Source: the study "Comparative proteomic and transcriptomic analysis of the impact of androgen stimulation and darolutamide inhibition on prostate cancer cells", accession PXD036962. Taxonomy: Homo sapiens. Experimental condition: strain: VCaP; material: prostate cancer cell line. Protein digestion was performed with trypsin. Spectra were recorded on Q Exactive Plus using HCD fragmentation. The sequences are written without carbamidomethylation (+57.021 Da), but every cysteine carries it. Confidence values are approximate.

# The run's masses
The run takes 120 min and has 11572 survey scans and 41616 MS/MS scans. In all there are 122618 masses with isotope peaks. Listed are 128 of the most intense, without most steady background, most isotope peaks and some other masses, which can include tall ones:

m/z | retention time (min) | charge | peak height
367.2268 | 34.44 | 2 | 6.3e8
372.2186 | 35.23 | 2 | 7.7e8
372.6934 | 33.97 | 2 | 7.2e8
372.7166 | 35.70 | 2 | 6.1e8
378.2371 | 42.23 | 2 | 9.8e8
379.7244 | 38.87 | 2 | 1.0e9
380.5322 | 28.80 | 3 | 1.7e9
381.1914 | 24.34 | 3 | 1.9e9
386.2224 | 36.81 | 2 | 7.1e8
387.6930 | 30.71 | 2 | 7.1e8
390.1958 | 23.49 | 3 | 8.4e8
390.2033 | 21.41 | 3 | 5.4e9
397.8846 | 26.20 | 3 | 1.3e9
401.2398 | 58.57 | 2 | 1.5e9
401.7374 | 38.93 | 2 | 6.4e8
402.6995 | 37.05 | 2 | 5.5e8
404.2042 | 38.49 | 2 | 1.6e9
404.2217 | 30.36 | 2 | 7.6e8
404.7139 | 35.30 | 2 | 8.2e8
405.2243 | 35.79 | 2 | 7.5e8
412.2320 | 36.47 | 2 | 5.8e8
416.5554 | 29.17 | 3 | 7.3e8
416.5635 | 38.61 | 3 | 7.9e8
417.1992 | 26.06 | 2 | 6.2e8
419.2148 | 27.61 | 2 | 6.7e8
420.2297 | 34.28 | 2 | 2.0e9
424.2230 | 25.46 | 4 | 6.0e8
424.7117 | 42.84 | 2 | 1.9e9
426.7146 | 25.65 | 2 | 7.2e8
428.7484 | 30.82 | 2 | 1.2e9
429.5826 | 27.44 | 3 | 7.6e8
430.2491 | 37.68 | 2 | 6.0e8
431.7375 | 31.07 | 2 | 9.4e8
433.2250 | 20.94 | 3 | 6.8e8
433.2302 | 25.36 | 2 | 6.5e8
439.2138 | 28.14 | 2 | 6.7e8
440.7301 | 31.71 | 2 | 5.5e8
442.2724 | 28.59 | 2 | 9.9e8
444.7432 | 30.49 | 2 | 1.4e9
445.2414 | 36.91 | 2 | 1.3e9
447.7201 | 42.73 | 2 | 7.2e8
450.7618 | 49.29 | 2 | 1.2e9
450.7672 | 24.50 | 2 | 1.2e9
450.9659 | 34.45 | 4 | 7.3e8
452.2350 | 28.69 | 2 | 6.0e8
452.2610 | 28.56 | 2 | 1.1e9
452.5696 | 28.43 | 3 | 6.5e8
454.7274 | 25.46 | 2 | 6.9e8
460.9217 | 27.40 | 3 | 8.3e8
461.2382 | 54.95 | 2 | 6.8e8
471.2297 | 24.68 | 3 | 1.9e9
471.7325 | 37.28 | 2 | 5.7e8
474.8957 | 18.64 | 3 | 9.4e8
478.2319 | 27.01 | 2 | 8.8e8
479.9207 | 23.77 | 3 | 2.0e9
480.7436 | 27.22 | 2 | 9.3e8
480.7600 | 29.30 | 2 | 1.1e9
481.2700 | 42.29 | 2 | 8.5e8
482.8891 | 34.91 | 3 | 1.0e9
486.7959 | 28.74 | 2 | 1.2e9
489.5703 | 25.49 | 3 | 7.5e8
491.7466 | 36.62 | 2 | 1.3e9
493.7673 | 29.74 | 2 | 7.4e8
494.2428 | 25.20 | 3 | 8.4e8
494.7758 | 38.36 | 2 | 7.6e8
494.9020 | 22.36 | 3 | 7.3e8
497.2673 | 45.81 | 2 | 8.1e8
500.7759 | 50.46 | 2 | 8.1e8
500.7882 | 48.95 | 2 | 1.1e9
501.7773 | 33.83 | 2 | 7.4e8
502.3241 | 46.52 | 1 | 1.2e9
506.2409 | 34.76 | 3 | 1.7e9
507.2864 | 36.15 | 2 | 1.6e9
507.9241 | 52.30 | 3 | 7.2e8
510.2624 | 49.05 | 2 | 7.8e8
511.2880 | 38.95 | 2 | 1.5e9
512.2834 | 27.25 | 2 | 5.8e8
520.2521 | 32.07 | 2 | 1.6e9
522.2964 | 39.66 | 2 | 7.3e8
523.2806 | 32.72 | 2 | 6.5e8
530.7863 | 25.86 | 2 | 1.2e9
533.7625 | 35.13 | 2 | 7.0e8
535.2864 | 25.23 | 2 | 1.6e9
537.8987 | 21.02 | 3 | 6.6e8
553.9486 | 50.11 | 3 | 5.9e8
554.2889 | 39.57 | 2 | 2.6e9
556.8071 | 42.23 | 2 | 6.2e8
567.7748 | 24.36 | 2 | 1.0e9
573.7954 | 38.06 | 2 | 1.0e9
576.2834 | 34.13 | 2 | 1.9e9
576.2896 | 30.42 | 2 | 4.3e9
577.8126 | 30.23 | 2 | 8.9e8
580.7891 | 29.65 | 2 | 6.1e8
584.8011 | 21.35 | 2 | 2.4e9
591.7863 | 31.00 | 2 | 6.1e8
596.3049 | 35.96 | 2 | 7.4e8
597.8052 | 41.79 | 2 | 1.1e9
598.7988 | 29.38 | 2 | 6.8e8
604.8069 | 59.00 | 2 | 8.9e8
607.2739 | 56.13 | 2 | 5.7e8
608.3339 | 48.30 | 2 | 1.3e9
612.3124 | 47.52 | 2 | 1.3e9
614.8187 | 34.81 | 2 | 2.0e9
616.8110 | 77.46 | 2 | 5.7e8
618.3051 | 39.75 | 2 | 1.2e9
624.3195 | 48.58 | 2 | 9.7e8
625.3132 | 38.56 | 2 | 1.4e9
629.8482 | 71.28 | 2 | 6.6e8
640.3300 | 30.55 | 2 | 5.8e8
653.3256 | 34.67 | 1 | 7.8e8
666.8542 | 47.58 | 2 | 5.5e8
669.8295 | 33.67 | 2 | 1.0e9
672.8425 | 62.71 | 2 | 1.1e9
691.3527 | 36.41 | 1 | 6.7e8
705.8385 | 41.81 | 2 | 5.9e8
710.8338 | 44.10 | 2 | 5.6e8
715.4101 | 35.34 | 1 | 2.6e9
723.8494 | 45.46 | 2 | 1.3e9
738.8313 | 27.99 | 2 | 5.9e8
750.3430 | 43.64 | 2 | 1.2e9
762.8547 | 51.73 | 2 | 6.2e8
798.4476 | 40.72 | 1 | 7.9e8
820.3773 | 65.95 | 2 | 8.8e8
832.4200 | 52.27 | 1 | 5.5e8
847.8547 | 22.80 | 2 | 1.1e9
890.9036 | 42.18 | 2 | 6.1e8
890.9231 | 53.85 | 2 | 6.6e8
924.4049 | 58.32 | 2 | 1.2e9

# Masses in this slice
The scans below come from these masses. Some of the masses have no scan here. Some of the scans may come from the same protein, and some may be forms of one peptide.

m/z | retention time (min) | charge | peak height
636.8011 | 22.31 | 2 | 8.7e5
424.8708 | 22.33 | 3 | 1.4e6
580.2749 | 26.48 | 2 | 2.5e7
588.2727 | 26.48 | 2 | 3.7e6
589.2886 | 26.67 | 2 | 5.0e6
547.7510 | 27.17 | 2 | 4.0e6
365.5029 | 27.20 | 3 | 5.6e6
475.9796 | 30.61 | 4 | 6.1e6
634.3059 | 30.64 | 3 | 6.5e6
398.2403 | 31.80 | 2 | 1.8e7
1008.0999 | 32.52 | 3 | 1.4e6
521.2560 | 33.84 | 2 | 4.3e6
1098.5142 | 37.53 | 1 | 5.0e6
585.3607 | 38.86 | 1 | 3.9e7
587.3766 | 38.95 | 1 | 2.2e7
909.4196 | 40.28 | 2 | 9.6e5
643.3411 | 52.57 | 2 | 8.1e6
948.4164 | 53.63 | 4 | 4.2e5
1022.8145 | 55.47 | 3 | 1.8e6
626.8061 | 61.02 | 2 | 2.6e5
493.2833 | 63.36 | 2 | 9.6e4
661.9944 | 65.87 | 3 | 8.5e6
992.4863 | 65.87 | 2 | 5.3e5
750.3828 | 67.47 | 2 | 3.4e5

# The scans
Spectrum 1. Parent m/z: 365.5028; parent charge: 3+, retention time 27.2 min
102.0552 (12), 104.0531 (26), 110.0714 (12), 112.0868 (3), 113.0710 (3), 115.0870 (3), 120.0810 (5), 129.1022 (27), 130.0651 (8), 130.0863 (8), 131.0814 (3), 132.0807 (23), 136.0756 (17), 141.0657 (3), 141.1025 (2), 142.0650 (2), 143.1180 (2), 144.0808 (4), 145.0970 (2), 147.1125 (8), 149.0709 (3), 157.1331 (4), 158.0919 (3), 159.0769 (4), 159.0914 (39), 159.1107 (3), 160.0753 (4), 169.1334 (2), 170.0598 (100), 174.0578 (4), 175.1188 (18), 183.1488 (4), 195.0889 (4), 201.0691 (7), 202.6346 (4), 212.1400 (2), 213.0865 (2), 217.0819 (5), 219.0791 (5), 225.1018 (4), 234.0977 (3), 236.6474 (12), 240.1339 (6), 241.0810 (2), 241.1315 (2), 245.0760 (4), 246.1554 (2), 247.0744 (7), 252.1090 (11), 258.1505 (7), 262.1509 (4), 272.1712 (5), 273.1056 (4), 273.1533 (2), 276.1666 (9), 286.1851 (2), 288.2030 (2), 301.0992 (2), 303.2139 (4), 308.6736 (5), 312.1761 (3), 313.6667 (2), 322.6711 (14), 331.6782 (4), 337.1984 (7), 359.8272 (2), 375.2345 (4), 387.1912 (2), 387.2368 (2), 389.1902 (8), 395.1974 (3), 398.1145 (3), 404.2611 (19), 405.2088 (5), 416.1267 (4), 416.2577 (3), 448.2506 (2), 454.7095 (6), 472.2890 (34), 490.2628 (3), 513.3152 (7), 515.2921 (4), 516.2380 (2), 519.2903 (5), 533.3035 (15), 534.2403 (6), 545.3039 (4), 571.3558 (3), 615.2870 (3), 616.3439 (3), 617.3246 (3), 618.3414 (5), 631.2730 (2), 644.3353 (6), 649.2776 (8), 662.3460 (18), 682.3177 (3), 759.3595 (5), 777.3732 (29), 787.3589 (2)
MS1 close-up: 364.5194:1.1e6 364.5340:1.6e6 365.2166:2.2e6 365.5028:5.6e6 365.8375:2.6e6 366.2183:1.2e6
Fragment assignments:
147.11: y1
303.21: y2
404.26: y3
202.63: y3^2
533.30: y4
662.35: y5
331.68: y5^2
777.37: y6
389.19: y6^2
454.71: y7^2
129.10: y1-H2O
130.09: y1-NH3
286.19: y2-NH3
387.24: y3-NH3
515.29: y4-H2O
258.15: y4-H2O^2
644.34: y5-H2O
322.67: y5-H2O^2
759.36: y6-H2O
359.83: p-NH3^3
516.24: internal EETR
102.06: E immonium
104.05: M immonium
112.09: R-NH3 immonium
159.09: W immonium
Possible sequences:
- WMDEETRK - 99%
Source protein: Endothelin-converting enzyme 1 (ECE1, P42892)

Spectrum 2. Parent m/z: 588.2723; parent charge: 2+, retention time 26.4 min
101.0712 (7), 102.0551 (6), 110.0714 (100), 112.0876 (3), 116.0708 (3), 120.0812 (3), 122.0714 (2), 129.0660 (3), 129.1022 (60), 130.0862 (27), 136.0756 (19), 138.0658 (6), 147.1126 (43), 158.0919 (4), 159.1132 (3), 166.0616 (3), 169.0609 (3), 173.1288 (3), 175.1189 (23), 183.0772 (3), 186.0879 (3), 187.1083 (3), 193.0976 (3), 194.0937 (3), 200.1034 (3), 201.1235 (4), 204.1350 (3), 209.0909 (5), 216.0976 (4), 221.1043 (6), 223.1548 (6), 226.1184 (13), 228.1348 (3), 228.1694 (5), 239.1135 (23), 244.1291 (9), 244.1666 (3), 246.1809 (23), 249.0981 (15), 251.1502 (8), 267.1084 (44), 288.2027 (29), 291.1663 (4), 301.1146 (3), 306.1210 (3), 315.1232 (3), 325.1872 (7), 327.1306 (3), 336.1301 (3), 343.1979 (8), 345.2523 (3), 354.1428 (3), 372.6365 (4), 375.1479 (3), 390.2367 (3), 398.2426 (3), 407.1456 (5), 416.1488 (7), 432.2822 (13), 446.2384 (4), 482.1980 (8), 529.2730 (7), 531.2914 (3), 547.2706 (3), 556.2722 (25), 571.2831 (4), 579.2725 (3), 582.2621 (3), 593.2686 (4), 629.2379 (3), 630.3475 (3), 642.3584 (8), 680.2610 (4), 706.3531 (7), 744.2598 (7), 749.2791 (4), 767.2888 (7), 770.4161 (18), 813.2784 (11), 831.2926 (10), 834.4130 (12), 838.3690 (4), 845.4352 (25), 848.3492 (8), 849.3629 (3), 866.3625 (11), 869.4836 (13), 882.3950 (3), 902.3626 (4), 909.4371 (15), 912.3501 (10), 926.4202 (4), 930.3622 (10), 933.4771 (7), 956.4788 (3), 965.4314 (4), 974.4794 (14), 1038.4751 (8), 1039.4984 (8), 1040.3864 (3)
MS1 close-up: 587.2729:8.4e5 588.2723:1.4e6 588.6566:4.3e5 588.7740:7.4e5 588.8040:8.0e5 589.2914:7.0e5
Fragment assignments:
147.11: y1
246.18: y2
345.25: y3
432.28: y4
909.44: y8
1038.48: y9
267.11: b2
354.14: b3
482.20: b4
629.24: b5
315.12: b5^2
744.26: b6
372.64: b6^2
831.29: b7
416.15: b7^2
930.36: b8
129.10: y1-H2O
130.09: y1-NH3
228.17: y2-H2O
630.35: y6-CH4SO
845.44: y8-CH4SO
974.48: y9-CH4SO
249.10: b2-H2O
336.13: b3-H2O
680.26: b6-CH4SO
813.28: b7-H2O
407.15: b7-H2O^2
866.36: b8-CH4SO
912.35: b8-H2O
965.43: b9-CH4SO
239.11: a2
902.36: a8
556.27: p-CH4SO^2
579.27: p-H2O^2
159.11: internal SV-CO
187.11: internal SV
216.10: internal SQ
101.07: Q immonium
102.06: E immonium
110.07: H immonium
Possible sequences:
- HESQM(+15.99)DSVVK - 99%
Source protein: Receptor expression-enhancing protein 5 (REEP5, Q00765)

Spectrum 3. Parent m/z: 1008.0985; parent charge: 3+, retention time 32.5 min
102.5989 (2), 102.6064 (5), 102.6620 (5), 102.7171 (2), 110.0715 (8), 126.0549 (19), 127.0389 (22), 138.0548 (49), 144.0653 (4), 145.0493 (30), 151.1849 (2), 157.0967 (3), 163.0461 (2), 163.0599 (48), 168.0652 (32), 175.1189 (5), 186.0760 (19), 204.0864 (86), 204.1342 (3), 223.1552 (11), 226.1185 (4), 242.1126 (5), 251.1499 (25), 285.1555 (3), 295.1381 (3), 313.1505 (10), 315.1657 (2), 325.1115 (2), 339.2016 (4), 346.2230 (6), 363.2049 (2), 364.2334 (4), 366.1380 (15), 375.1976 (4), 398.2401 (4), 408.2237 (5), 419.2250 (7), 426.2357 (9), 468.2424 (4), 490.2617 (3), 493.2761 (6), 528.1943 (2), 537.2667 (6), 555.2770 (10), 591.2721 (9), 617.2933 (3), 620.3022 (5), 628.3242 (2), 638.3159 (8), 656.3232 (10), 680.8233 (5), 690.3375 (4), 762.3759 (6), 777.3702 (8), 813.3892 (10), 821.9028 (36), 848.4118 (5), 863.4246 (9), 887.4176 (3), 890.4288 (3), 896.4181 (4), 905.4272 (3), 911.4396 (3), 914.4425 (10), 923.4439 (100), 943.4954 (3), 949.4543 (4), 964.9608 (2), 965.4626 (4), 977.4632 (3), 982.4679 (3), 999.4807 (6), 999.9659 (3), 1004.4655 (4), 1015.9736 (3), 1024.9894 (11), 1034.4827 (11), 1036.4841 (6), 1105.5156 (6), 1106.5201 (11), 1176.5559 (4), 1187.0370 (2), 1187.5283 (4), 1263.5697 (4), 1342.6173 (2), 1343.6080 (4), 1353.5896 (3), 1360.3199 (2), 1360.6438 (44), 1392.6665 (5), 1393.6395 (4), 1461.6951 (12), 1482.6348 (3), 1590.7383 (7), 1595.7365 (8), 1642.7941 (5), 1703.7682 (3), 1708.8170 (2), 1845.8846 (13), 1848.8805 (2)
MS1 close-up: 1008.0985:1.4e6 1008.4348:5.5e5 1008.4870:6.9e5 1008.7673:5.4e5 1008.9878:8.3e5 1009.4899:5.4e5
Fragment assignments:
175.12: y1
375.20: y3
591.27: y5
690.34: y6
777.37: y7
848.41: y8
949.45: y9
1036.48: y10
1392.67: y13
251.15: b2
364.23: b3
493.28: b4
346.22: b3-H2O
223.16: a2
138.05: HexNAc fragment oxonium
144.07: HexNAc fragment oxonium
168.07: HexNAc-2H2O oxonium
186.08: HexNAc-H2O oxonium
204.09: HexNAc oxonium
366.14: HexHexNAc oxonium
528.19: Hex2HexNAc oxonium
821.90: Y0^2
923.44: Y1^2
1024.99: Y2^2
1187.04: Y4^2
1642.79: Y0
1845.88: Y1
110.07: H immonium
1187.53: Y4^2 iso1
Possible sequences:
- HLLEN(+1378.48)STASVSEAER picked at isotope +1 - 90%
Source protein: Endothelin-converting enzyme 1 (ECE1, P42892)

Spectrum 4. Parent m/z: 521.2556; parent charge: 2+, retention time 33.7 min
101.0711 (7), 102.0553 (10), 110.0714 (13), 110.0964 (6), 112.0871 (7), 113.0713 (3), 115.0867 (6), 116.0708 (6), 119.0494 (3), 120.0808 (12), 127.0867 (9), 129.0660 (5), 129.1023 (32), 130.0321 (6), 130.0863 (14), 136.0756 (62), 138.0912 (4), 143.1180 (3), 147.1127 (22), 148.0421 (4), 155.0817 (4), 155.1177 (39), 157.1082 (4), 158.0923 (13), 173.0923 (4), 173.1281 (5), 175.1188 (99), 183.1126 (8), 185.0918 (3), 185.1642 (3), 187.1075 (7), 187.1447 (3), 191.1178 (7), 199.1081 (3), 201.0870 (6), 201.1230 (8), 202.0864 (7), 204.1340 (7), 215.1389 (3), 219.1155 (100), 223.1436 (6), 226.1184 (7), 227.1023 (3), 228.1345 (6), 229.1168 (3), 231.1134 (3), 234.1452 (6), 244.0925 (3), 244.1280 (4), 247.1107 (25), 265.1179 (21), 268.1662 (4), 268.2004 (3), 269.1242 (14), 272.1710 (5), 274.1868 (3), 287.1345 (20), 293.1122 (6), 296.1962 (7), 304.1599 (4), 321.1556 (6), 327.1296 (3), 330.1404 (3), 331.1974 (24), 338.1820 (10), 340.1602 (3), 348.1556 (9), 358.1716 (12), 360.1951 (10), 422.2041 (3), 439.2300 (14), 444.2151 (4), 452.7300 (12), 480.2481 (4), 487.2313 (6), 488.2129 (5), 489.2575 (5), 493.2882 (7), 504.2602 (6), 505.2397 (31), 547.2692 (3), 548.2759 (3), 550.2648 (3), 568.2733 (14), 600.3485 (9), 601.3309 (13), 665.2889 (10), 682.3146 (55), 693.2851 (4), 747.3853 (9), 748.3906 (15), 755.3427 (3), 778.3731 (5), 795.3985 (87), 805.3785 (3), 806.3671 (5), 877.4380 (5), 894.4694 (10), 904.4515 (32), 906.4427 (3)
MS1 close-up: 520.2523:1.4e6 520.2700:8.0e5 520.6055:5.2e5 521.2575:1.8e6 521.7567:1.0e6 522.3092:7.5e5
Fragment assignments:
175.12: y1
338.18: y2
439.23: y3
568.27: y4
682.31: y5
795.40: y6
894.47: y7
247.11: b2
360.20: b3
157.11: y1-H2O
158.09: y1-NH3
321.16: y2-NH3
422.20: y3-NH3
550.26: y4-H2O
665.29: y5-NH3
778.37: y6-NH3
877.44: y7-NH3
183.11: b2-CH4SO
296.20: b3-CH4SO
219.12: a2
489.26: p-CH4SO^2
228.13: internal LN
244.09: internal NE
265.12: internal TY
102.06: E immonium
112.09: R-NH3 immonium
136.08: Y immonium
Possible sequences:
- M(+15.99)VLNETYR - 99%
Source protein: CCR4-NOT transcription complex subunit 1 (CNOT1, A5YKK6)

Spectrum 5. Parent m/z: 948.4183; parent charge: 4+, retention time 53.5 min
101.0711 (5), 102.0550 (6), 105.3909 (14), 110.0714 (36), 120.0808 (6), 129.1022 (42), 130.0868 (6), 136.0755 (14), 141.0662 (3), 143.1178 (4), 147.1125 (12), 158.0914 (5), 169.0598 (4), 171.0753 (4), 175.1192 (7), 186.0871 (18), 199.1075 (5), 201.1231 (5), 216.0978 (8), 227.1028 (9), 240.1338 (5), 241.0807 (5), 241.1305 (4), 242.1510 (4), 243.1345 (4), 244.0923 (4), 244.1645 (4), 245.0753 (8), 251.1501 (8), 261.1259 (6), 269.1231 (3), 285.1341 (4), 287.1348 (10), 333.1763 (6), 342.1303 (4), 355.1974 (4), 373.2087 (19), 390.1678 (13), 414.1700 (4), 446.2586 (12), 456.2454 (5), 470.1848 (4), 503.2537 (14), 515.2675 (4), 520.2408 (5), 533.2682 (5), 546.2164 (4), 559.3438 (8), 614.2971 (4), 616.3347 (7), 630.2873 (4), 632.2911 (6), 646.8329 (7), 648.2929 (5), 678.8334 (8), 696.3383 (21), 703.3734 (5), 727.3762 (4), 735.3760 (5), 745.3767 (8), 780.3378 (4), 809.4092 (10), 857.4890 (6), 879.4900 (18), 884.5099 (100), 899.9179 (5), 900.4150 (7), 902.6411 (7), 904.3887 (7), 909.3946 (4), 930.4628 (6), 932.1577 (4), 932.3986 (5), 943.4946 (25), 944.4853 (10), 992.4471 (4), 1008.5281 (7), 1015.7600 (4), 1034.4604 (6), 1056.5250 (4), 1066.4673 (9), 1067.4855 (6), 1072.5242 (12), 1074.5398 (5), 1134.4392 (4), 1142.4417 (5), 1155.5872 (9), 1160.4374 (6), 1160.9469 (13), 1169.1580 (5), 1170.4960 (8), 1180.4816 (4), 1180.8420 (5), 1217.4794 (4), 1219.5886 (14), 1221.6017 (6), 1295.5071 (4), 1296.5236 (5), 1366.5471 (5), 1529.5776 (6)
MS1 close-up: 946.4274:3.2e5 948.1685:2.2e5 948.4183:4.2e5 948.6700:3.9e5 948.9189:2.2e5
Fragment assignments:
147.11: y1
373.21: y3
520.24: y4
648.29: y5
943.49: y8
1072.52: y9
1219.59: y10
678.83: y11^2
735.38: y12^2
1066.47: y18^2
186.09: b2
287.13: b3
546.22: b6
1180.48: b11
1295.51: b12
1366.55: b13
1529.58: b14
1160.44: b21^2
129.10: y1-H2O
130.09: y1-NH3
355.20: y3-H2O
456.25: y4-CH4SO
630.29: y5-H2O
879.49: y8-CH4SO
1008.53: y9-CH4SO
646.83: y11-CH4SO^2
703.37: y12-CH4SO^2
169.06: b2-NH3
269.12: b3-H2O
414.17: b5-NH3
932.40: b9-H2O
158.09: a2
101.07: Q immonium
102.06: E immonium
110.07: H immonium
120.08: F immonium
136.08: Y immonium
1160.95: b21^2 iso1
Possible sequences:
- ANTSGDFEKDDDAYKTEDSDDIHFEPVVQM(+15.99)PEK picked at isotope +2 - 99%
Source protein: E3 SUMO-protein ligase RanBP2 (RANBP2, P49792) (or a close relative)

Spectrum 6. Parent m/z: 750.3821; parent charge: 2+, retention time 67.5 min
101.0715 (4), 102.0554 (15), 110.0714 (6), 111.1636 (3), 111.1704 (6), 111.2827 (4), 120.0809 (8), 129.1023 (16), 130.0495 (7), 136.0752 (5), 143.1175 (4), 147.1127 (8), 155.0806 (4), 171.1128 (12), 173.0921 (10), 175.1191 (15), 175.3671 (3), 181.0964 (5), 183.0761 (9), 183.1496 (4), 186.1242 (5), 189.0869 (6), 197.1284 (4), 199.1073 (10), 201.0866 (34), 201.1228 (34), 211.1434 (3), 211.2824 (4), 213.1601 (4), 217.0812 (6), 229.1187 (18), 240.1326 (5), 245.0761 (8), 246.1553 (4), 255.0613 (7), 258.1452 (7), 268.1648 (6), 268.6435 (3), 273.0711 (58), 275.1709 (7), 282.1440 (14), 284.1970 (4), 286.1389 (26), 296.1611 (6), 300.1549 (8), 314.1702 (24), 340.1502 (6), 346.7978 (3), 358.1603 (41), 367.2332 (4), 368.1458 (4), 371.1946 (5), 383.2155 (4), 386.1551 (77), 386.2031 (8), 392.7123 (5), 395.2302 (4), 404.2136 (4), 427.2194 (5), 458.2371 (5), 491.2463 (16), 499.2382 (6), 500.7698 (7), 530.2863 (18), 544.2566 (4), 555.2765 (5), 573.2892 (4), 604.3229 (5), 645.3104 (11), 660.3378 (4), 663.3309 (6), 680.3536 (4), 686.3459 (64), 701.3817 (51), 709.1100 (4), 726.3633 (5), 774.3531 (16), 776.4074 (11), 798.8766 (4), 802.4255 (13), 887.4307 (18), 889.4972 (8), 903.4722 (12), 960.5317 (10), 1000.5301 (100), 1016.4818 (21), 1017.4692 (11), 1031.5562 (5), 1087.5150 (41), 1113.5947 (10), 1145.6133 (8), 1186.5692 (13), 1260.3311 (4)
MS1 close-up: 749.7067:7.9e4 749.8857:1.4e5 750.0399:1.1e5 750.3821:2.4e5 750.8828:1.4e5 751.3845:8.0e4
Fragment assignments:
175.12: y1
246.16: y2
383.22: y3
530.29: y4
645.31: y5
774.35: y6
887.43: y7
1016.48: y8
1087.52: y9
544.26: y9^2
1186.57: y10
201.09: b2
314.17: b3
663.33: b12^2
183.08: b2-H2O
296.16: b3-H2O
395.23: b4-H2O
102.06: a1
173.09: a2
282.14: internal VAE-H2O
284.20: internal AIV
300.15: internal VAE
340.15: internal IED-H2O
358.16: internal IED
110.07: H immonium
120.08: F immonium
Possible sequences:
- EAIVAEIEDFHAR - 99%
Source protein: Mitogen-activated protein kinase 7 (MAPK7, Q13164)

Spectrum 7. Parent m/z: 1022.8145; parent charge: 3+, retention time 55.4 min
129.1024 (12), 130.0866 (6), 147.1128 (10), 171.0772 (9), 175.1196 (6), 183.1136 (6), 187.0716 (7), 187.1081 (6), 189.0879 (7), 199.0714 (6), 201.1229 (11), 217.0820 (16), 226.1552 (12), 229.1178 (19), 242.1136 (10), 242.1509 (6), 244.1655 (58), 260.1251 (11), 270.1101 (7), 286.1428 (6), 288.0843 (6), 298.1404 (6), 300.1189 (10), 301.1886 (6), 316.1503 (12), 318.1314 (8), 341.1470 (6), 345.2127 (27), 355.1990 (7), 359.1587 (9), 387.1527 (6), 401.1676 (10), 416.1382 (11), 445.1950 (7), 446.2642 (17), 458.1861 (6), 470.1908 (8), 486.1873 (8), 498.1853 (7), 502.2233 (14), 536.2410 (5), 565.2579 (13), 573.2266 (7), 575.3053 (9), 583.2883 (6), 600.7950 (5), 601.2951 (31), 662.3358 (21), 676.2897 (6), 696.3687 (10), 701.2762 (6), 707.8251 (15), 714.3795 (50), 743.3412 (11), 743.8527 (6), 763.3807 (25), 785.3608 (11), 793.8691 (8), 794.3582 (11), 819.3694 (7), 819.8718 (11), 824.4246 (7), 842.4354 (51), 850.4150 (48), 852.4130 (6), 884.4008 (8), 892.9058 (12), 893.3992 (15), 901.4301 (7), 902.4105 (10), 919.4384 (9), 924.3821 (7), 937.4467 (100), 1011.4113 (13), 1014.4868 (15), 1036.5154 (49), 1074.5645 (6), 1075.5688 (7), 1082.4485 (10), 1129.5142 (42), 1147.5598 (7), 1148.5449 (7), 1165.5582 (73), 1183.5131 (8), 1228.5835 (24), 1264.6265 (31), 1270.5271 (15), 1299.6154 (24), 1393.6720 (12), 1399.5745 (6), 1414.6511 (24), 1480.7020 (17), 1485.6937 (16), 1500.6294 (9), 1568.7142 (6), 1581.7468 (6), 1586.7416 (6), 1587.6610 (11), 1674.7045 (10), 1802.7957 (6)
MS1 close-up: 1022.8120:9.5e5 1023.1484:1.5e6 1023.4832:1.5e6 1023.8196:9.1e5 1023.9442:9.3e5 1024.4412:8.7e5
Fragment assignments:
147.11: y1
244.17: y2
345.21: y3
446.26: y4
575.31: y5
662.34: y6
763.38: y7
850.42: y8
937.45: y9
1036.52: y10
1165.56: y11
583.29: y11^2
1264.63: y12
1393.67: y13
1480.70: y14
1581.75: y15
884.40: y17^2
502.22: b4
601.30: b5
714.38: b6
842.44: b7
1014.49: b9
1129.51: b10
565.26: b10^2
1228.58: b11
1299.62: b12
1414.65: b13
707.83: b13^2
1485.69: b14
743.34: b14^2
1586.74: b15
793.87: b15^2
1802.80: b17
129.10: y1-H2O
130.09: y1-NH3
226.16: y2-H2O
919.44: y9-H2O
1147.56: y11-H2O
1148.54: y11-NH3
696.37: b6-H2O
824.42: b7-H2O
1568.71: b15-H2O
785.36: b15-NH3^2
892.91: b17-H2O^2
893.40: b17-NH3^2
171.08: internal TS-H2O
187.07: internal AD
187.11: internal VS
189.09: internal TS
199.07: internal TD-H2O
201.12: internal EV-CO
217.08: internal TD
229.12: internal EV
242.11: internal ATS-H2O
242.15: internal IQ
260.13: internal ATS
288.08: internal GDD
298.14: internal TDV-H2O
300.12: internal TSE-H2O
316.15: internal TDV
318.13: internal TSE
359.16: internal ADAT
387.15: internal GDDV
401.17: internal DDVA
416.14: internal QGDD
445.20: internal SEVE
Possible sequences:
- ERTDVIQGDDVADATSEVEVSSTSETTPK - 99%
Source protein: E3 SUMO-protein ligase RanBP2 (RANBP2, P49792)

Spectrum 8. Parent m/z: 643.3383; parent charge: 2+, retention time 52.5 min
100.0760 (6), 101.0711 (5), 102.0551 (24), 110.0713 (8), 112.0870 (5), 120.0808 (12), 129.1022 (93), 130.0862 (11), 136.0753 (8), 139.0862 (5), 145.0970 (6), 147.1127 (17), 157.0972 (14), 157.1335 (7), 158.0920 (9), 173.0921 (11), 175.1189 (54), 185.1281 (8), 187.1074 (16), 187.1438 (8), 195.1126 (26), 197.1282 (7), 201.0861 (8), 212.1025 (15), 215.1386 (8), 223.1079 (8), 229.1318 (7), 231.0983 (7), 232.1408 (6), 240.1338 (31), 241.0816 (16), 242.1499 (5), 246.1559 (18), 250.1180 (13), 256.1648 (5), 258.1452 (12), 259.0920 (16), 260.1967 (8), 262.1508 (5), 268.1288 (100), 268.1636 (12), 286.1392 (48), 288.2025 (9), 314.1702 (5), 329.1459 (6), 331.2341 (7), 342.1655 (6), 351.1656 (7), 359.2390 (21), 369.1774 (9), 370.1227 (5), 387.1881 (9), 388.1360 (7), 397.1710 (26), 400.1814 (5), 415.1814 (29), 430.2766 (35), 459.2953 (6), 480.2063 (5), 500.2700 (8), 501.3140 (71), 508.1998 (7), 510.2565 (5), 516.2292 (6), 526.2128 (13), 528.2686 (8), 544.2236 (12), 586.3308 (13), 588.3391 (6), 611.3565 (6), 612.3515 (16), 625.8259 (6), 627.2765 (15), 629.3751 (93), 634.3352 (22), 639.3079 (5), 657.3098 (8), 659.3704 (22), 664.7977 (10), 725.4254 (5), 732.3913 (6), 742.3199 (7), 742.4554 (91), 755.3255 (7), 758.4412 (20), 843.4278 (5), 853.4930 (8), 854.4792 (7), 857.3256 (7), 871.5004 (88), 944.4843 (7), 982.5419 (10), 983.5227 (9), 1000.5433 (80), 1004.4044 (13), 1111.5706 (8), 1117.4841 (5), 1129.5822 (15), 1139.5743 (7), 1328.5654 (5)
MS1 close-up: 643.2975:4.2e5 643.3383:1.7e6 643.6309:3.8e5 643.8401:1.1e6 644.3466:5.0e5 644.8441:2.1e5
Fragment assignments: nothing assigned
Possible sequences: no reliable match

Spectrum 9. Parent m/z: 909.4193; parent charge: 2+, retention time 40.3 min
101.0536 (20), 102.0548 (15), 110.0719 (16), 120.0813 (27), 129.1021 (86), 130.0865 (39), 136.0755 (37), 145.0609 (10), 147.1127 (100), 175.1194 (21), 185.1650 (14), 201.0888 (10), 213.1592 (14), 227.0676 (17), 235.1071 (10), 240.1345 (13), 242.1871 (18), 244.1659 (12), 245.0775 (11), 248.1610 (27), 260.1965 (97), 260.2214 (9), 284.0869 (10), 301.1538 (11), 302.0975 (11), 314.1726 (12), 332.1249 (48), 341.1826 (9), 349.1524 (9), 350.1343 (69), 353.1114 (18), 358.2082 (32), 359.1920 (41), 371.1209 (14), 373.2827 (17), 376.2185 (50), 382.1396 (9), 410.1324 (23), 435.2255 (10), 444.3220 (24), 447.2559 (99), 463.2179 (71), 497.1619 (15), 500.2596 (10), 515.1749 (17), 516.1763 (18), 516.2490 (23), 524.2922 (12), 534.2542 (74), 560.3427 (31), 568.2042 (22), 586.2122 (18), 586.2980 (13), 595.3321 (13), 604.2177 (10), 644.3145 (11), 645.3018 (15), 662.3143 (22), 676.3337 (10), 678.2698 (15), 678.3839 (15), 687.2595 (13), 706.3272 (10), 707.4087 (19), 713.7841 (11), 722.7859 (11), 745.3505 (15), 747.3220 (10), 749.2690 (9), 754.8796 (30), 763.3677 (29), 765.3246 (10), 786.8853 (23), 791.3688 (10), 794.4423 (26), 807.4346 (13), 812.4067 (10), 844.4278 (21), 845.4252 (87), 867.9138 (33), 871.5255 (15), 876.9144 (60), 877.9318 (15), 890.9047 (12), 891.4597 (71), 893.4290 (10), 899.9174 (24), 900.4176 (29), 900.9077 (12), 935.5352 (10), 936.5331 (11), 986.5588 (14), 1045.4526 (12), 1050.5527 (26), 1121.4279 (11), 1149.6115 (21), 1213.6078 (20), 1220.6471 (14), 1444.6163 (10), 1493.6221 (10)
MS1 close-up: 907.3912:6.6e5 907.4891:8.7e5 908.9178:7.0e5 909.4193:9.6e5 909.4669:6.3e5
Fragment assignments:
147.11: y1
260.20: y2
373.28: y3
444.32: y4
678.38: y6
807.43: y7
935.54: y8
1050.55: y9
1213.61: y10
786.89: y15^2
245.08: b2
302.10: b3
604.22: b7
687.26: b13^2
722.79: b14^2
129.10: y1-H2O
130.09: y1-NH3
242.19: y2-H2O
871.53: y8-CH4SO
986.56: y9-CH4SO
1149.61: y10-CH4SO
1220.65: y11-CH4SO
227.07: b2-H2O
284.09: b3-H2O
371.12: b4-H2O
515.17: b6-H2O
586.21: b7-H2O
749.27: b8-H2O
1121.43: b11-H2O
678.27: b13-H2O^2
713.78: b14-H2O^2
102.05: a1
876.91: p-CH4SO^2
899.92: p-H2O^2
900.42: p-NH3^2
350.13: internal AYD
136.08: Y immonium
516.18: b6-H2O iso1
936.53: y8 iso1
Possible sequences:
- EDGSGSAYDKESM(+15.99)AIIK picked at isotope +1 - 99%
Source protein: Ras-related GTP-binding protein C (RRAGC, Q9HB90)

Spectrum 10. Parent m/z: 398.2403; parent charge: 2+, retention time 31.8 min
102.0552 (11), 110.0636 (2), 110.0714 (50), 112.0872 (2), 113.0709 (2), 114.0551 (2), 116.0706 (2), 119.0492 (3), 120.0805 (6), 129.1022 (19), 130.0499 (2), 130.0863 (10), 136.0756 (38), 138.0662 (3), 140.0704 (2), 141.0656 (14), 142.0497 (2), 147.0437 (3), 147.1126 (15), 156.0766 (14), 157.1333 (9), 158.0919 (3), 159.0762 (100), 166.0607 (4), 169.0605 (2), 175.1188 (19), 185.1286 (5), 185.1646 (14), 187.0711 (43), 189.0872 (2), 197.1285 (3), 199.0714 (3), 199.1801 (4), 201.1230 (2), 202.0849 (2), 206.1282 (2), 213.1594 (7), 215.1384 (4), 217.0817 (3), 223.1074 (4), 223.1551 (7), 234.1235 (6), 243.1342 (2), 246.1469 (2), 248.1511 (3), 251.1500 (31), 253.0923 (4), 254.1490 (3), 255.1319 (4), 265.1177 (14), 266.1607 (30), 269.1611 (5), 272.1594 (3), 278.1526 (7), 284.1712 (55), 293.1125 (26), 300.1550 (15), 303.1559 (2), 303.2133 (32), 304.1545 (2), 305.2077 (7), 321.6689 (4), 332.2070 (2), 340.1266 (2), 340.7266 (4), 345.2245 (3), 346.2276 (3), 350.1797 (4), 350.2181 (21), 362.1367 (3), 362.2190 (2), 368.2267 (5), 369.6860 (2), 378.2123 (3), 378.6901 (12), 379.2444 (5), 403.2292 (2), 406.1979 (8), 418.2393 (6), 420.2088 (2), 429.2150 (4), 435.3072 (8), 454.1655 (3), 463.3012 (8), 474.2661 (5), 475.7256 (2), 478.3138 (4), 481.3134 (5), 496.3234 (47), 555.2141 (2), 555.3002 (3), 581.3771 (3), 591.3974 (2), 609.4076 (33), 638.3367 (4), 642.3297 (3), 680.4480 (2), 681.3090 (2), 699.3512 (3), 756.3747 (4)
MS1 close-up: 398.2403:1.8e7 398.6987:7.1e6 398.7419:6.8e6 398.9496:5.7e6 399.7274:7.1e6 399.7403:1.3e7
Fragment assignments:
147.11: y1
284.17: y2
496.32: y4
609.41: y5
305.21: y5^2
680.45: y6
340.73: y6^2
187.07: b2
300.16: b3
129.10: y1-H2O
130.09: y1-NH3
266.16: y2-H2O
379.24: y3-H2O
478.31: y4-H2O
169.06: b2-H2O
159.08: a2
272.16: a3
157.13: internal AL-CO
185.13: internal AL
185.16: internal LV-CO
213.16: internal LV
223.16: internal LH-CO
251.15: internal LH
350.22: internal VLH
463.30: internal LVLH
110.07: H immonium
Possible sequences:
- DALVLHK - 90%
Source protein: Protein polybromo-1 (PBRM1, Q86U86)

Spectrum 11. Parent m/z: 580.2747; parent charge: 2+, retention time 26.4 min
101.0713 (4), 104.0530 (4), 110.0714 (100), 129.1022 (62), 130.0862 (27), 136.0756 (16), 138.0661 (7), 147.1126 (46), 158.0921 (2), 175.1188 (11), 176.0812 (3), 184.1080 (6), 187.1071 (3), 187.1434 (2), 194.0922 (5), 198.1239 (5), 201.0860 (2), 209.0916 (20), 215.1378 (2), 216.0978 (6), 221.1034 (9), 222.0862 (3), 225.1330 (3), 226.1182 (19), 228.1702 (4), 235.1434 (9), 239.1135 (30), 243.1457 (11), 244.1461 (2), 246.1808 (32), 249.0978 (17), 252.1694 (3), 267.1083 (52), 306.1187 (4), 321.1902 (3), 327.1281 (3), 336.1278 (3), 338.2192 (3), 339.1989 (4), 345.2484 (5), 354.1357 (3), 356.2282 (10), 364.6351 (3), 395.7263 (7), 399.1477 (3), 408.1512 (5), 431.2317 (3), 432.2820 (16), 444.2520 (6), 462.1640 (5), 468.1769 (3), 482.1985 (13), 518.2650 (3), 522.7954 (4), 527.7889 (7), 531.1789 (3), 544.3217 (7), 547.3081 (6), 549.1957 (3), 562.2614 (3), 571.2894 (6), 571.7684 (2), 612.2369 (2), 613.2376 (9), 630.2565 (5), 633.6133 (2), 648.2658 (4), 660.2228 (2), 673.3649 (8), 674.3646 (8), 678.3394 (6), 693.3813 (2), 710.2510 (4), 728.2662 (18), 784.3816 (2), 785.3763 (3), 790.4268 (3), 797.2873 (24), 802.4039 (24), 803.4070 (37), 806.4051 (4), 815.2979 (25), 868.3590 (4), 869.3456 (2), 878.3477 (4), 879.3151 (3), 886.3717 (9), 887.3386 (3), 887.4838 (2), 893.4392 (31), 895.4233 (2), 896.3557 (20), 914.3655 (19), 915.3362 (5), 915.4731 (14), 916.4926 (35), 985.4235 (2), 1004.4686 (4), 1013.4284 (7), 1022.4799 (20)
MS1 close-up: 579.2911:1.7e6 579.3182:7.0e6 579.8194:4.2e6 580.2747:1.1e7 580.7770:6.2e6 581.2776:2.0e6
Relative to scan 2, the neutral mass is about 16.00 Da lighter. Shared peaks include that scan's b2, b4, y1, y2, y3 and y4. Shifted by that mass, divided by the ion's charge: that scan's b5 to 613.24, b6 to 728.27, b6^2 to 364.64, b7 to 815.30, b7^2 to 408.15.
Fragment assignments:
147.11: y1
246.18: y2
345.25: y3
432.28: y4
547.31: y5
806.41: y7
893.44: y8
1022.48: y9
267.11: b2
482.20: b4
613.24: b5
728.27: b6
364.64: b6^2
815.30: b7
408.15: b7^2
914.37: b8
1013.43: b9
129.10: y1-H2O
130.09: y1-NH3
228.17: y2-H2O
1004.47: y9-H2O
249.10: b2-H2O
336.13: b3-H2O
710.25: b6-H2O
797.29: b7-H2O
399.15: b7-H2O^2
896.36: b8-H2O
239.11: a2
886.37: a8
187.11: internal SV
216.10: internal SQ
462.16: internal SQMD
101.07: Q immonium
104.05: M immonium
110.07: H immonium
Possible sequences:
- HESQMDSVVK - 99%
Source protein: Receptor expression-enhancing protein 5 (REEP5, Q00765)

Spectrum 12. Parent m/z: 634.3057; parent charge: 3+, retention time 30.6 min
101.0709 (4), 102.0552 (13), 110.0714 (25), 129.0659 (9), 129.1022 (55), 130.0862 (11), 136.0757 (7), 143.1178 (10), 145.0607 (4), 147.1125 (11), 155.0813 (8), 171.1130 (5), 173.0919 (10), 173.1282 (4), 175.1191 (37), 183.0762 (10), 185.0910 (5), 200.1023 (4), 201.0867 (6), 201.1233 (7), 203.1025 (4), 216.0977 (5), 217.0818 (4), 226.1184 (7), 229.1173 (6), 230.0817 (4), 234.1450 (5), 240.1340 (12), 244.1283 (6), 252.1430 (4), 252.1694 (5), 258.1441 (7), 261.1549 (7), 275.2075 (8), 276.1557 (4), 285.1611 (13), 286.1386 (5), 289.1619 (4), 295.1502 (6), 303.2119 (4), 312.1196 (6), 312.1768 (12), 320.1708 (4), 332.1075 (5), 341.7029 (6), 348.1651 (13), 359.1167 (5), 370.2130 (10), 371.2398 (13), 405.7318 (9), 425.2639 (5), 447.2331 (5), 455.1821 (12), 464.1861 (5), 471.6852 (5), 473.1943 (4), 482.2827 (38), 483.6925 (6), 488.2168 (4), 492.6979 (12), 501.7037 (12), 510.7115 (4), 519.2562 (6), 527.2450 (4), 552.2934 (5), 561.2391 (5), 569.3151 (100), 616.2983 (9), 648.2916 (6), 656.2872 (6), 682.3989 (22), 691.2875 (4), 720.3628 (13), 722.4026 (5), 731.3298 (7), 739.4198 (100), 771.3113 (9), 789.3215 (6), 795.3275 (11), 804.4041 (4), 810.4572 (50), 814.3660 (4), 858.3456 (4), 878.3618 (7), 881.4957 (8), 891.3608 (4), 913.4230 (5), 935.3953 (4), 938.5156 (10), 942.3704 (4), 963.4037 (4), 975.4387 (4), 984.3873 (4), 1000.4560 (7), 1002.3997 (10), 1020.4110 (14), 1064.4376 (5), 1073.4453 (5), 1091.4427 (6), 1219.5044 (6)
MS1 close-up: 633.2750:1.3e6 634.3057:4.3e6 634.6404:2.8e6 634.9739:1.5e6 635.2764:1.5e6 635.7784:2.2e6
Fragment assignments:
175.12: y1
312.18: y2
425.26: y3
482.28: y4
569.32: y5
285.16: y5^2
682.40: y6
341.70: y6^2
739.42: y7
370.21: y7^2
810.46: y8
405.73: y8^2
881.50: y9
938.52: y10
201.09: b2
789.32: b7
1020.41: b10
510.71: b10^2
1091.44: b11
1219.50: b13
295.15: y2-NH3
552.29: y5-NH3
276.16: y5-H2O^2
183.08: b2-H2O
312.12: b3-H2O
527.25: b5-H2O
656.29: b6-H2O
771.31: b7-H2O
858.35: b8-H2O
473.19: b9-H2O^2
1002.40: b10-H2O
501.70: b10-H2O^2
1073.45: b11-H2O
102.06: a1
173.09: a2
101.07: internal GA-CO
129.07: internal GA
143.12: internal GL-CO
145.06: internal SG
171.11: internal GL
173.13: internal LS-CO
200.10: internal GAA
201.12: internal LS
216.10: internal SGA
217.08: internal SE
240.13: internal EK-H2O
258.14: internal EK
332.11: internal SED
110.07: H immonium
Possible sequences:
- EAEKSEDSSGAAGLSGLHR - 99%
Source protein: Protein polybromo-1 (PBRM1, Q86U86)

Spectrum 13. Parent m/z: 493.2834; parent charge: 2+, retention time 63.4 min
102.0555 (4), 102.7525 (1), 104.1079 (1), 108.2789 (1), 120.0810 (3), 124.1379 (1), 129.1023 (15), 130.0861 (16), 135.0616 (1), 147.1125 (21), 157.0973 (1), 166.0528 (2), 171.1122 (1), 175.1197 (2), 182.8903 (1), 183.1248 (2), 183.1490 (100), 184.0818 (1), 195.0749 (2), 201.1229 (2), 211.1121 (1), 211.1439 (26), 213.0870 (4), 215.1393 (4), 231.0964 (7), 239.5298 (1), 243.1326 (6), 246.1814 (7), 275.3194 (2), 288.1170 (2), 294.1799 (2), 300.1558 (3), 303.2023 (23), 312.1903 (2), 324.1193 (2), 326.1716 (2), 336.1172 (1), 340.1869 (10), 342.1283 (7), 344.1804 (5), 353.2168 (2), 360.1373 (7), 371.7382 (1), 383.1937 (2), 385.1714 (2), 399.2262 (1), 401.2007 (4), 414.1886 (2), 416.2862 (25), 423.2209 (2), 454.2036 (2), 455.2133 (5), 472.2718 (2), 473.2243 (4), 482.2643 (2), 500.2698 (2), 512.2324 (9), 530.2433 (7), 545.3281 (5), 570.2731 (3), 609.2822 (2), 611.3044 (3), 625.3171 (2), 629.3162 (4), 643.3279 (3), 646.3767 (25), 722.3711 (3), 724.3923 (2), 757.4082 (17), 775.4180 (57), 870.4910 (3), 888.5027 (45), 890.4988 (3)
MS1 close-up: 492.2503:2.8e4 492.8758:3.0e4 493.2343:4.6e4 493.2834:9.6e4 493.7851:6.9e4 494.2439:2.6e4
Fragment assignments:
147.11: y1
246.18: y2
303.20: y3
416.29: y4
545.33: y5
646.38: y6
775.42: y7
888.50: y8
211.14: b2
340.19: b3
570.27: b5
129.10: y1-H2O
130.09: y1-NH3
757.41: y7-H2O
870.49: y8-H2O
423.22: b4-H2O
722.37: b7-H2O
183.15: a2
312.19: a3
157.10: internal GV
171.11: internal LG
213.09: internal ET-H2O
215.14: internal LE-CO
231.10: internal ET
243.13: internal LE
300.16: internal ELG
326.17: internal LET-H2O
342.13: internal ETE-H2O
344.18: internal LET
360.14: internal ETE
399.23: internal ELGV
401.20: internal TELG
473.22: internal LETE
102.06: E immonium
Possible sequences:
- PLETELGVK - 99%
Source protein: Ubiquitin-protein ligase E3A (UBE3A, Q05086)

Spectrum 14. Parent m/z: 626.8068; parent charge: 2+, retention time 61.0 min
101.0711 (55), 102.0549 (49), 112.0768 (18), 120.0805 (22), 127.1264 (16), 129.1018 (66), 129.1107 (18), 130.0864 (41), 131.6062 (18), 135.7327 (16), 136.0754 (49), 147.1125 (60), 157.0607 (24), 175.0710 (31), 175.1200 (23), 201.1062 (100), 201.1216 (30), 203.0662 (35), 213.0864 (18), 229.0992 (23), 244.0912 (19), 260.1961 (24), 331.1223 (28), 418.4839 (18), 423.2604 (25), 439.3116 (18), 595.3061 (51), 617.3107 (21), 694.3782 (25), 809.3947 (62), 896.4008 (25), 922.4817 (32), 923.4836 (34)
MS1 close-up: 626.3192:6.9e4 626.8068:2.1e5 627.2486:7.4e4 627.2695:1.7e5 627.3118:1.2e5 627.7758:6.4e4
Fragment assignments:
147.11: y1
260.20: y2
423.26: y3
595.31: y5
694.38: y6
809.39: y7
922.48: y8
203.07: b2
331.12: b3
129.10: y1-H2O
130.09: y1-NH3
175.07: a2
244.09: internal DQ
101.07: Q immonium
136.08: Y immonium
923.48: y8 iso1
Possible sequences:
- SDQLDVGDYIK - 99%
Source protein: Glutamate receptor-interacting protein 1 (GRIP1, Q9Y3R0)

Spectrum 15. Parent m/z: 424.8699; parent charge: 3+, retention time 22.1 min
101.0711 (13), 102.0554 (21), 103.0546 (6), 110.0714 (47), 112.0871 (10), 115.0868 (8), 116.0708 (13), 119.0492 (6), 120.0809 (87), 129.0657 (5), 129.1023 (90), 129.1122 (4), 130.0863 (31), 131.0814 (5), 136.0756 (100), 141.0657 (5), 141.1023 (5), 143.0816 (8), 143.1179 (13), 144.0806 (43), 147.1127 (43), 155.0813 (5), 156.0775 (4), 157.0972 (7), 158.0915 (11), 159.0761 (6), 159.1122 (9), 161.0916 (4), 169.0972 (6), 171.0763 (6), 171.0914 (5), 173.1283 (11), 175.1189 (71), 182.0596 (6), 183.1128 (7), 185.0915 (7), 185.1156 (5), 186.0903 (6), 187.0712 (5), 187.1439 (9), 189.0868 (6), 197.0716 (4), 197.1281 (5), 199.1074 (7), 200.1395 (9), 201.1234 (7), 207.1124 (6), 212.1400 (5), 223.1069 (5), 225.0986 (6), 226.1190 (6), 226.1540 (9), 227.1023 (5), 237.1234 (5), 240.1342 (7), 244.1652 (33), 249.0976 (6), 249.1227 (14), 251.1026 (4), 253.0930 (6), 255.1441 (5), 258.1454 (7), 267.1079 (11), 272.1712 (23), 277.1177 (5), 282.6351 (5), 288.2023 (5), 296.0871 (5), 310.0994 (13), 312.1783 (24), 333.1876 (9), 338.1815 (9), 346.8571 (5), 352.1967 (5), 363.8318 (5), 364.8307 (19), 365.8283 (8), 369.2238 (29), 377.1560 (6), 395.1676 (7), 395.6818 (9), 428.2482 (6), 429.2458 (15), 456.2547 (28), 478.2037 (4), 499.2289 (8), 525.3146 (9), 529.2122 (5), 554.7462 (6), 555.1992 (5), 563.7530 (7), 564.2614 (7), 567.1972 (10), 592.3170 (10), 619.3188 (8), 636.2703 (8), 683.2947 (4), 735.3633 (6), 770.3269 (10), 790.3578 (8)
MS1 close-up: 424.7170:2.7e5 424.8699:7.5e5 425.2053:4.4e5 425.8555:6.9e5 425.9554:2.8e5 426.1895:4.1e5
Fragment assignments:
175.12: y1
272.17: y2
369.22: y3
185.12: y3^2
456.25: y4
619.32: y5
267.11: b2
395.17: b3
158.09: y1-NH3
255.14: y2-NH3
352.20: y3-NH3
249.10: b2-H2O
377.16: b3-H2O
478.20: b4-H2O
636.27: b6-H2O
102.06: a1
101.07: Q immonium
110.07: H immonium
112.09: R-NH3 immonium
129.11: R immonium
136.08: Y immonium
Possible sequences:
- EHQTSAYSPPR - 99%
Source protein: Abscission/NoCut checkpoint regulator (ZFYVE19, Q96K21)

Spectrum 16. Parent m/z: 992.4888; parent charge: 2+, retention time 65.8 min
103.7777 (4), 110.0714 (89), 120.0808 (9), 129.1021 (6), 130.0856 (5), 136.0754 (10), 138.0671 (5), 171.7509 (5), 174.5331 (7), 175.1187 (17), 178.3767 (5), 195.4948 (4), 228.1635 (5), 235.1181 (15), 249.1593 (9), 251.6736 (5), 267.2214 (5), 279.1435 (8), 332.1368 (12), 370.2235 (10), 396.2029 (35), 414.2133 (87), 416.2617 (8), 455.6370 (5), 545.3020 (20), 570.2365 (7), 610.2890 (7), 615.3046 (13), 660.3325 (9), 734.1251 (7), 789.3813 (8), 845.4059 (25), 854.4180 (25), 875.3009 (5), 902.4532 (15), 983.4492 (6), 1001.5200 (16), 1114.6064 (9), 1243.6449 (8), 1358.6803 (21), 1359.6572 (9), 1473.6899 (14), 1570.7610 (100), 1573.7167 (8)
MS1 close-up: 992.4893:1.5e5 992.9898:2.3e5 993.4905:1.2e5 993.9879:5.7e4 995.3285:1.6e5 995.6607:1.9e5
Fragment assignments:
175.12: y1
416.26: y3
545.30: y4
660.33: y5
789.38: y6
902.45: y7
1001.52: y8
1114.61: y9
1243.64: y10
1358.68: y11
1473.69: y12
1570.76: y13
854.42: y14^2
414.21: b3
983.45: b8
845.41: y14-H2O^2
396.20: b3-H2O
249.16: a2
235.12: internal HP
570.24: internal PDDEL
110.07: H immonium
136.08: Y immonium
Possible sequences:
- YIHPDDELVLEDELQR - 99%
Source protein: DNA polymerase delta subunit 2 (POLD2, P49005)

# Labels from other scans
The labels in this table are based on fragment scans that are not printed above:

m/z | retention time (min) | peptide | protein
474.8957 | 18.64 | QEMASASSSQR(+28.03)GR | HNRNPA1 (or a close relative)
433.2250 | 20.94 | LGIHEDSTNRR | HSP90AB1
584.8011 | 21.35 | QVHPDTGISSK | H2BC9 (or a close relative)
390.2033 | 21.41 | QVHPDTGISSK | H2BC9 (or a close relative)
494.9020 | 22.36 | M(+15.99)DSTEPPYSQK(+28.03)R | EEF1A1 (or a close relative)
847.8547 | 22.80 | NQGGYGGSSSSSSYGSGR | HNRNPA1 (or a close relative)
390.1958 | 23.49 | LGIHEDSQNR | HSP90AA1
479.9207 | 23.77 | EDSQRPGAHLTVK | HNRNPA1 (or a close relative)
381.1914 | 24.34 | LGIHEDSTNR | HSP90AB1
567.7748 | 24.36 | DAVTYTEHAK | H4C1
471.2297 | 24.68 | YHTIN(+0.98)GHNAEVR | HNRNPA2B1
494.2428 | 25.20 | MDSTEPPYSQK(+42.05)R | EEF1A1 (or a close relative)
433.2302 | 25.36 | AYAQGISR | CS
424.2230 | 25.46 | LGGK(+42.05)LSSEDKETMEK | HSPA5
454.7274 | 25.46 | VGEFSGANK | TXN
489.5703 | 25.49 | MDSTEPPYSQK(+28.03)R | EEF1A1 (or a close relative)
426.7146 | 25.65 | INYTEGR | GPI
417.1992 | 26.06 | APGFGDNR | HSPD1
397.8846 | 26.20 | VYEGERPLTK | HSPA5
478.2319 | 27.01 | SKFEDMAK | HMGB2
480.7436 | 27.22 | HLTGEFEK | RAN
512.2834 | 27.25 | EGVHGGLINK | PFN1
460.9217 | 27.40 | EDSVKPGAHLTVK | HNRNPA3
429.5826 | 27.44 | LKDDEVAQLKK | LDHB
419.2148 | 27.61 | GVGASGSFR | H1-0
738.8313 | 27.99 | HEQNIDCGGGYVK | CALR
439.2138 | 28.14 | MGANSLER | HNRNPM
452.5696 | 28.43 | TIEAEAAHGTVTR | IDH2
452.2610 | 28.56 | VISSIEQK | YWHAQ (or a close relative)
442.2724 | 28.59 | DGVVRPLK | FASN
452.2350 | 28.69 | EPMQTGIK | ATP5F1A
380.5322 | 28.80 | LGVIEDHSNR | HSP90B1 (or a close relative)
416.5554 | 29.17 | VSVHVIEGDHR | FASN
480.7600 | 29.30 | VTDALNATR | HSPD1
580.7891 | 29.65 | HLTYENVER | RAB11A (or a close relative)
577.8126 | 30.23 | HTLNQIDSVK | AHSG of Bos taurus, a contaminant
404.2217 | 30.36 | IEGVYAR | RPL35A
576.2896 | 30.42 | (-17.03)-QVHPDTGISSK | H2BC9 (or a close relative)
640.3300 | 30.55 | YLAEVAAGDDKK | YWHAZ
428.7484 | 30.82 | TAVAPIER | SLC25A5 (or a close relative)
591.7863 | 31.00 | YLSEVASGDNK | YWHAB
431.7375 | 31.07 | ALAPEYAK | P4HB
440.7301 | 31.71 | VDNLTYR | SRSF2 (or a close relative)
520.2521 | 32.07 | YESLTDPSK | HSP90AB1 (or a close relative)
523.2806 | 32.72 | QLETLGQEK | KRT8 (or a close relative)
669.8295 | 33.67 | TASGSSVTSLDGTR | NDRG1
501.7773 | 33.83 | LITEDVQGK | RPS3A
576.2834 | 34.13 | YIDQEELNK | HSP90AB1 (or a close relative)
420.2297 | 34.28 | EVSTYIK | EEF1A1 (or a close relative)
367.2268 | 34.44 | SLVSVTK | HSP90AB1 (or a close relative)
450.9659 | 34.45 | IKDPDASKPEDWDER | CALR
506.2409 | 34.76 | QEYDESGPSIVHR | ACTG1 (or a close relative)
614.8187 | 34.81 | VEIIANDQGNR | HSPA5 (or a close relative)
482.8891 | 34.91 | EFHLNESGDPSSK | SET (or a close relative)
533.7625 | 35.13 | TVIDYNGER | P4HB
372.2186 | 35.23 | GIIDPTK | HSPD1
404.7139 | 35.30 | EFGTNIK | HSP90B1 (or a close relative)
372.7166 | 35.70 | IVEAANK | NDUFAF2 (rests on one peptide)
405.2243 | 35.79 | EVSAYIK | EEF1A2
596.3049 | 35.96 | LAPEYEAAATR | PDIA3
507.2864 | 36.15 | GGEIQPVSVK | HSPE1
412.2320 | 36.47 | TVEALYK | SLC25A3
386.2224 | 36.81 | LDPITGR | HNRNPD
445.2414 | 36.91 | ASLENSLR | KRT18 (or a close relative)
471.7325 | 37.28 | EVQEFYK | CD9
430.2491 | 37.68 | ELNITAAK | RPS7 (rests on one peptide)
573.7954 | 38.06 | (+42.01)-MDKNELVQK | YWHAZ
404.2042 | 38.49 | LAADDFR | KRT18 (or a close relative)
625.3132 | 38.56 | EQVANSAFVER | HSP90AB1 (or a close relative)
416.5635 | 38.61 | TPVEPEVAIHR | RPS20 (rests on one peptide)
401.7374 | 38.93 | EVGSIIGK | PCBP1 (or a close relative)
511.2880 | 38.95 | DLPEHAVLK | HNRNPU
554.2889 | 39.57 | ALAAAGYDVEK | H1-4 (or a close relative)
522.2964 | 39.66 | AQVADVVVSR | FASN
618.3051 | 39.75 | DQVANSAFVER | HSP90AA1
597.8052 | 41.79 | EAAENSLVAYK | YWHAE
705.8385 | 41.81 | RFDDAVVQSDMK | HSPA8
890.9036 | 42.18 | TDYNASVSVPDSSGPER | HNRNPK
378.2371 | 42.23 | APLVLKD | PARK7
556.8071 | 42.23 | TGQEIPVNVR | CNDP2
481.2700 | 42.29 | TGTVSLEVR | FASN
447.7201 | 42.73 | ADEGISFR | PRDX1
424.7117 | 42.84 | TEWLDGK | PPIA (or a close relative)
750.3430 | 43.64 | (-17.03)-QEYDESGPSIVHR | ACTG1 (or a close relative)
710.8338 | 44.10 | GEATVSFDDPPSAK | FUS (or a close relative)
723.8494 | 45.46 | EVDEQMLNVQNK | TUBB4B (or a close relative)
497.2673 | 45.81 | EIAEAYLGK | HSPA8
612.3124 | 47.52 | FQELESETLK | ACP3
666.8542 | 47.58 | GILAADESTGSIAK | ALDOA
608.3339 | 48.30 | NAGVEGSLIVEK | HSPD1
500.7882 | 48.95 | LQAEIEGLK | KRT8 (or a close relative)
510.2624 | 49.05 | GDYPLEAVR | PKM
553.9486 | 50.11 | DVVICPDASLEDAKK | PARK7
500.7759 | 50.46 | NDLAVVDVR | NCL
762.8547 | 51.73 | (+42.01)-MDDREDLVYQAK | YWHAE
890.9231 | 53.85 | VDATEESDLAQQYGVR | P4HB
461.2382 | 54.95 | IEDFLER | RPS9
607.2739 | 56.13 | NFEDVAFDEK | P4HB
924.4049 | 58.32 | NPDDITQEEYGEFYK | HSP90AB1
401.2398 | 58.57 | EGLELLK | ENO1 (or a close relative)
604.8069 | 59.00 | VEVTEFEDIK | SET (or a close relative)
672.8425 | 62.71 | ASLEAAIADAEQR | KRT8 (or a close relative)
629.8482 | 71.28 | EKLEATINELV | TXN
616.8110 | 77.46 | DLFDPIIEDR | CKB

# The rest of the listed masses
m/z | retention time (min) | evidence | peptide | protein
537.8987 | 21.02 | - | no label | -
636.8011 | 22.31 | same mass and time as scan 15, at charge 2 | EHQTSAYSPPR | ZFYVE19
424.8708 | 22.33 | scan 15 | EHQTSAYSPPR | ZFYVE19
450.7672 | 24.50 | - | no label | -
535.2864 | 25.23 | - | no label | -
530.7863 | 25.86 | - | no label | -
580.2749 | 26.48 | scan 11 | HESQMDSVVK | REEP5
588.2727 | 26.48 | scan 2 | HESQM(+15.99)DSVVK | REEP5
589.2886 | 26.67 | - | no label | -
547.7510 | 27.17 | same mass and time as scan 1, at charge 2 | WMDEETRK | ECE1
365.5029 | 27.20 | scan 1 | WMDEETRK | ECE1
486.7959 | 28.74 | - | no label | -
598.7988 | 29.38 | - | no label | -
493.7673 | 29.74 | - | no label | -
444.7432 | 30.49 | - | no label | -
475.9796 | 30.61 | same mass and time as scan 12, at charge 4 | EAEKSEDSSGAAGLSGLHR | PBRM1
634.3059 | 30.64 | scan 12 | EAEKSEDSSGAAGLSGLHR | PBRM1
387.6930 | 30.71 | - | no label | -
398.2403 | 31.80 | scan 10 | DALVLHK | PBRM1
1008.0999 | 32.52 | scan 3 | HLLEN(+1378.48)STASVSEAER picked at isotope +1 | ECE1
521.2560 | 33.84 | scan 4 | M(+15.99)VLNETYR | CNOT1
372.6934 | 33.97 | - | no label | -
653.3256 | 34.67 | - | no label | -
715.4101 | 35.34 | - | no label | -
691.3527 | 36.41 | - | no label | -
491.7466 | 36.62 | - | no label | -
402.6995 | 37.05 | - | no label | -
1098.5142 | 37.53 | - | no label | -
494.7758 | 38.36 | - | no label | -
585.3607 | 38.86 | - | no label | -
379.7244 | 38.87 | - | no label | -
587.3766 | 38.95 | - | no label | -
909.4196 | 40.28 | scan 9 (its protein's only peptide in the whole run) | EDGSGSAYDKESM(+15.99)AIIK picked at isotope +1 | RRAGC (rests on one peptide)
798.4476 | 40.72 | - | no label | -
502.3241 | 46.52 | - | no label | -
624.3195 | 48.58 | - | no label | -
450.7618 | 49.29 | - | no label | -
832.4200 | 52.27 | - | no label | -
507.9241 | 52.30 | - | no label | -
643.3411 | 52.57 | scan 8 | no label | -
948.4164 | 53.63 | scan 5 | ANTSGDFEKDDDAYKTEDSDDIHFEPVVQM(+15.99)PEK picked at isotope +2 | RANBP2 (or a close relative)
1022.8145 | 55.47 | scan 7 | ERTDVIQGDDVADATSEVEVSSTSETTPK | RANBP2
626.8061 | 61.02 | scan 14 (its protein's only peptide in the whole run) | SDQLDVGDYIK | GRIP1 (rests on one peptide)
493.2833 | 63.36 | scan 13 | PLETELGVK | UBE3A
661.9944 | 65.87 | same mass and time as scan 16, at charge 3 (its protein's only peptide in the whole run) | YIHPDDELVLEDELQR | POLD2 (rests on one peptide)
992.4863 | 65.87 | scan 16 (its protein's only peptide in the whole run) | YIHPDDELVLEDELQR | POLD2 (rests on one peptide)
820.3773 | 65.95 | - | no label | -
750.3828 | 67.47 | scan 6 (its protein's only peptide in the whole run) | EAIVAEIEDFHAR | MAPK7 (rests on one peptide)

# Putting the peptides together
- Scans 1 and 3: 2 peptides of Endothelin-converting enzyme 1 (ECE1, P42892). These scans cover residues 162-176 and 484-491 of its 770 residues.
- Scans 5 and 7: 2 peptides of E3 SUMO-protein ligase RanBP2 (RANBP2, P49792). These scans cover residues 1990-2022 and 2478-2506 of its 3224 residues. 1 of the peptides could also come from a close relative.
- Scans 10 and 12: 2 peptides of Protein polybromo-1 (PBRM1, Q86U86). These scans cover residues 748-754 and 927-945 of its 1689 residues.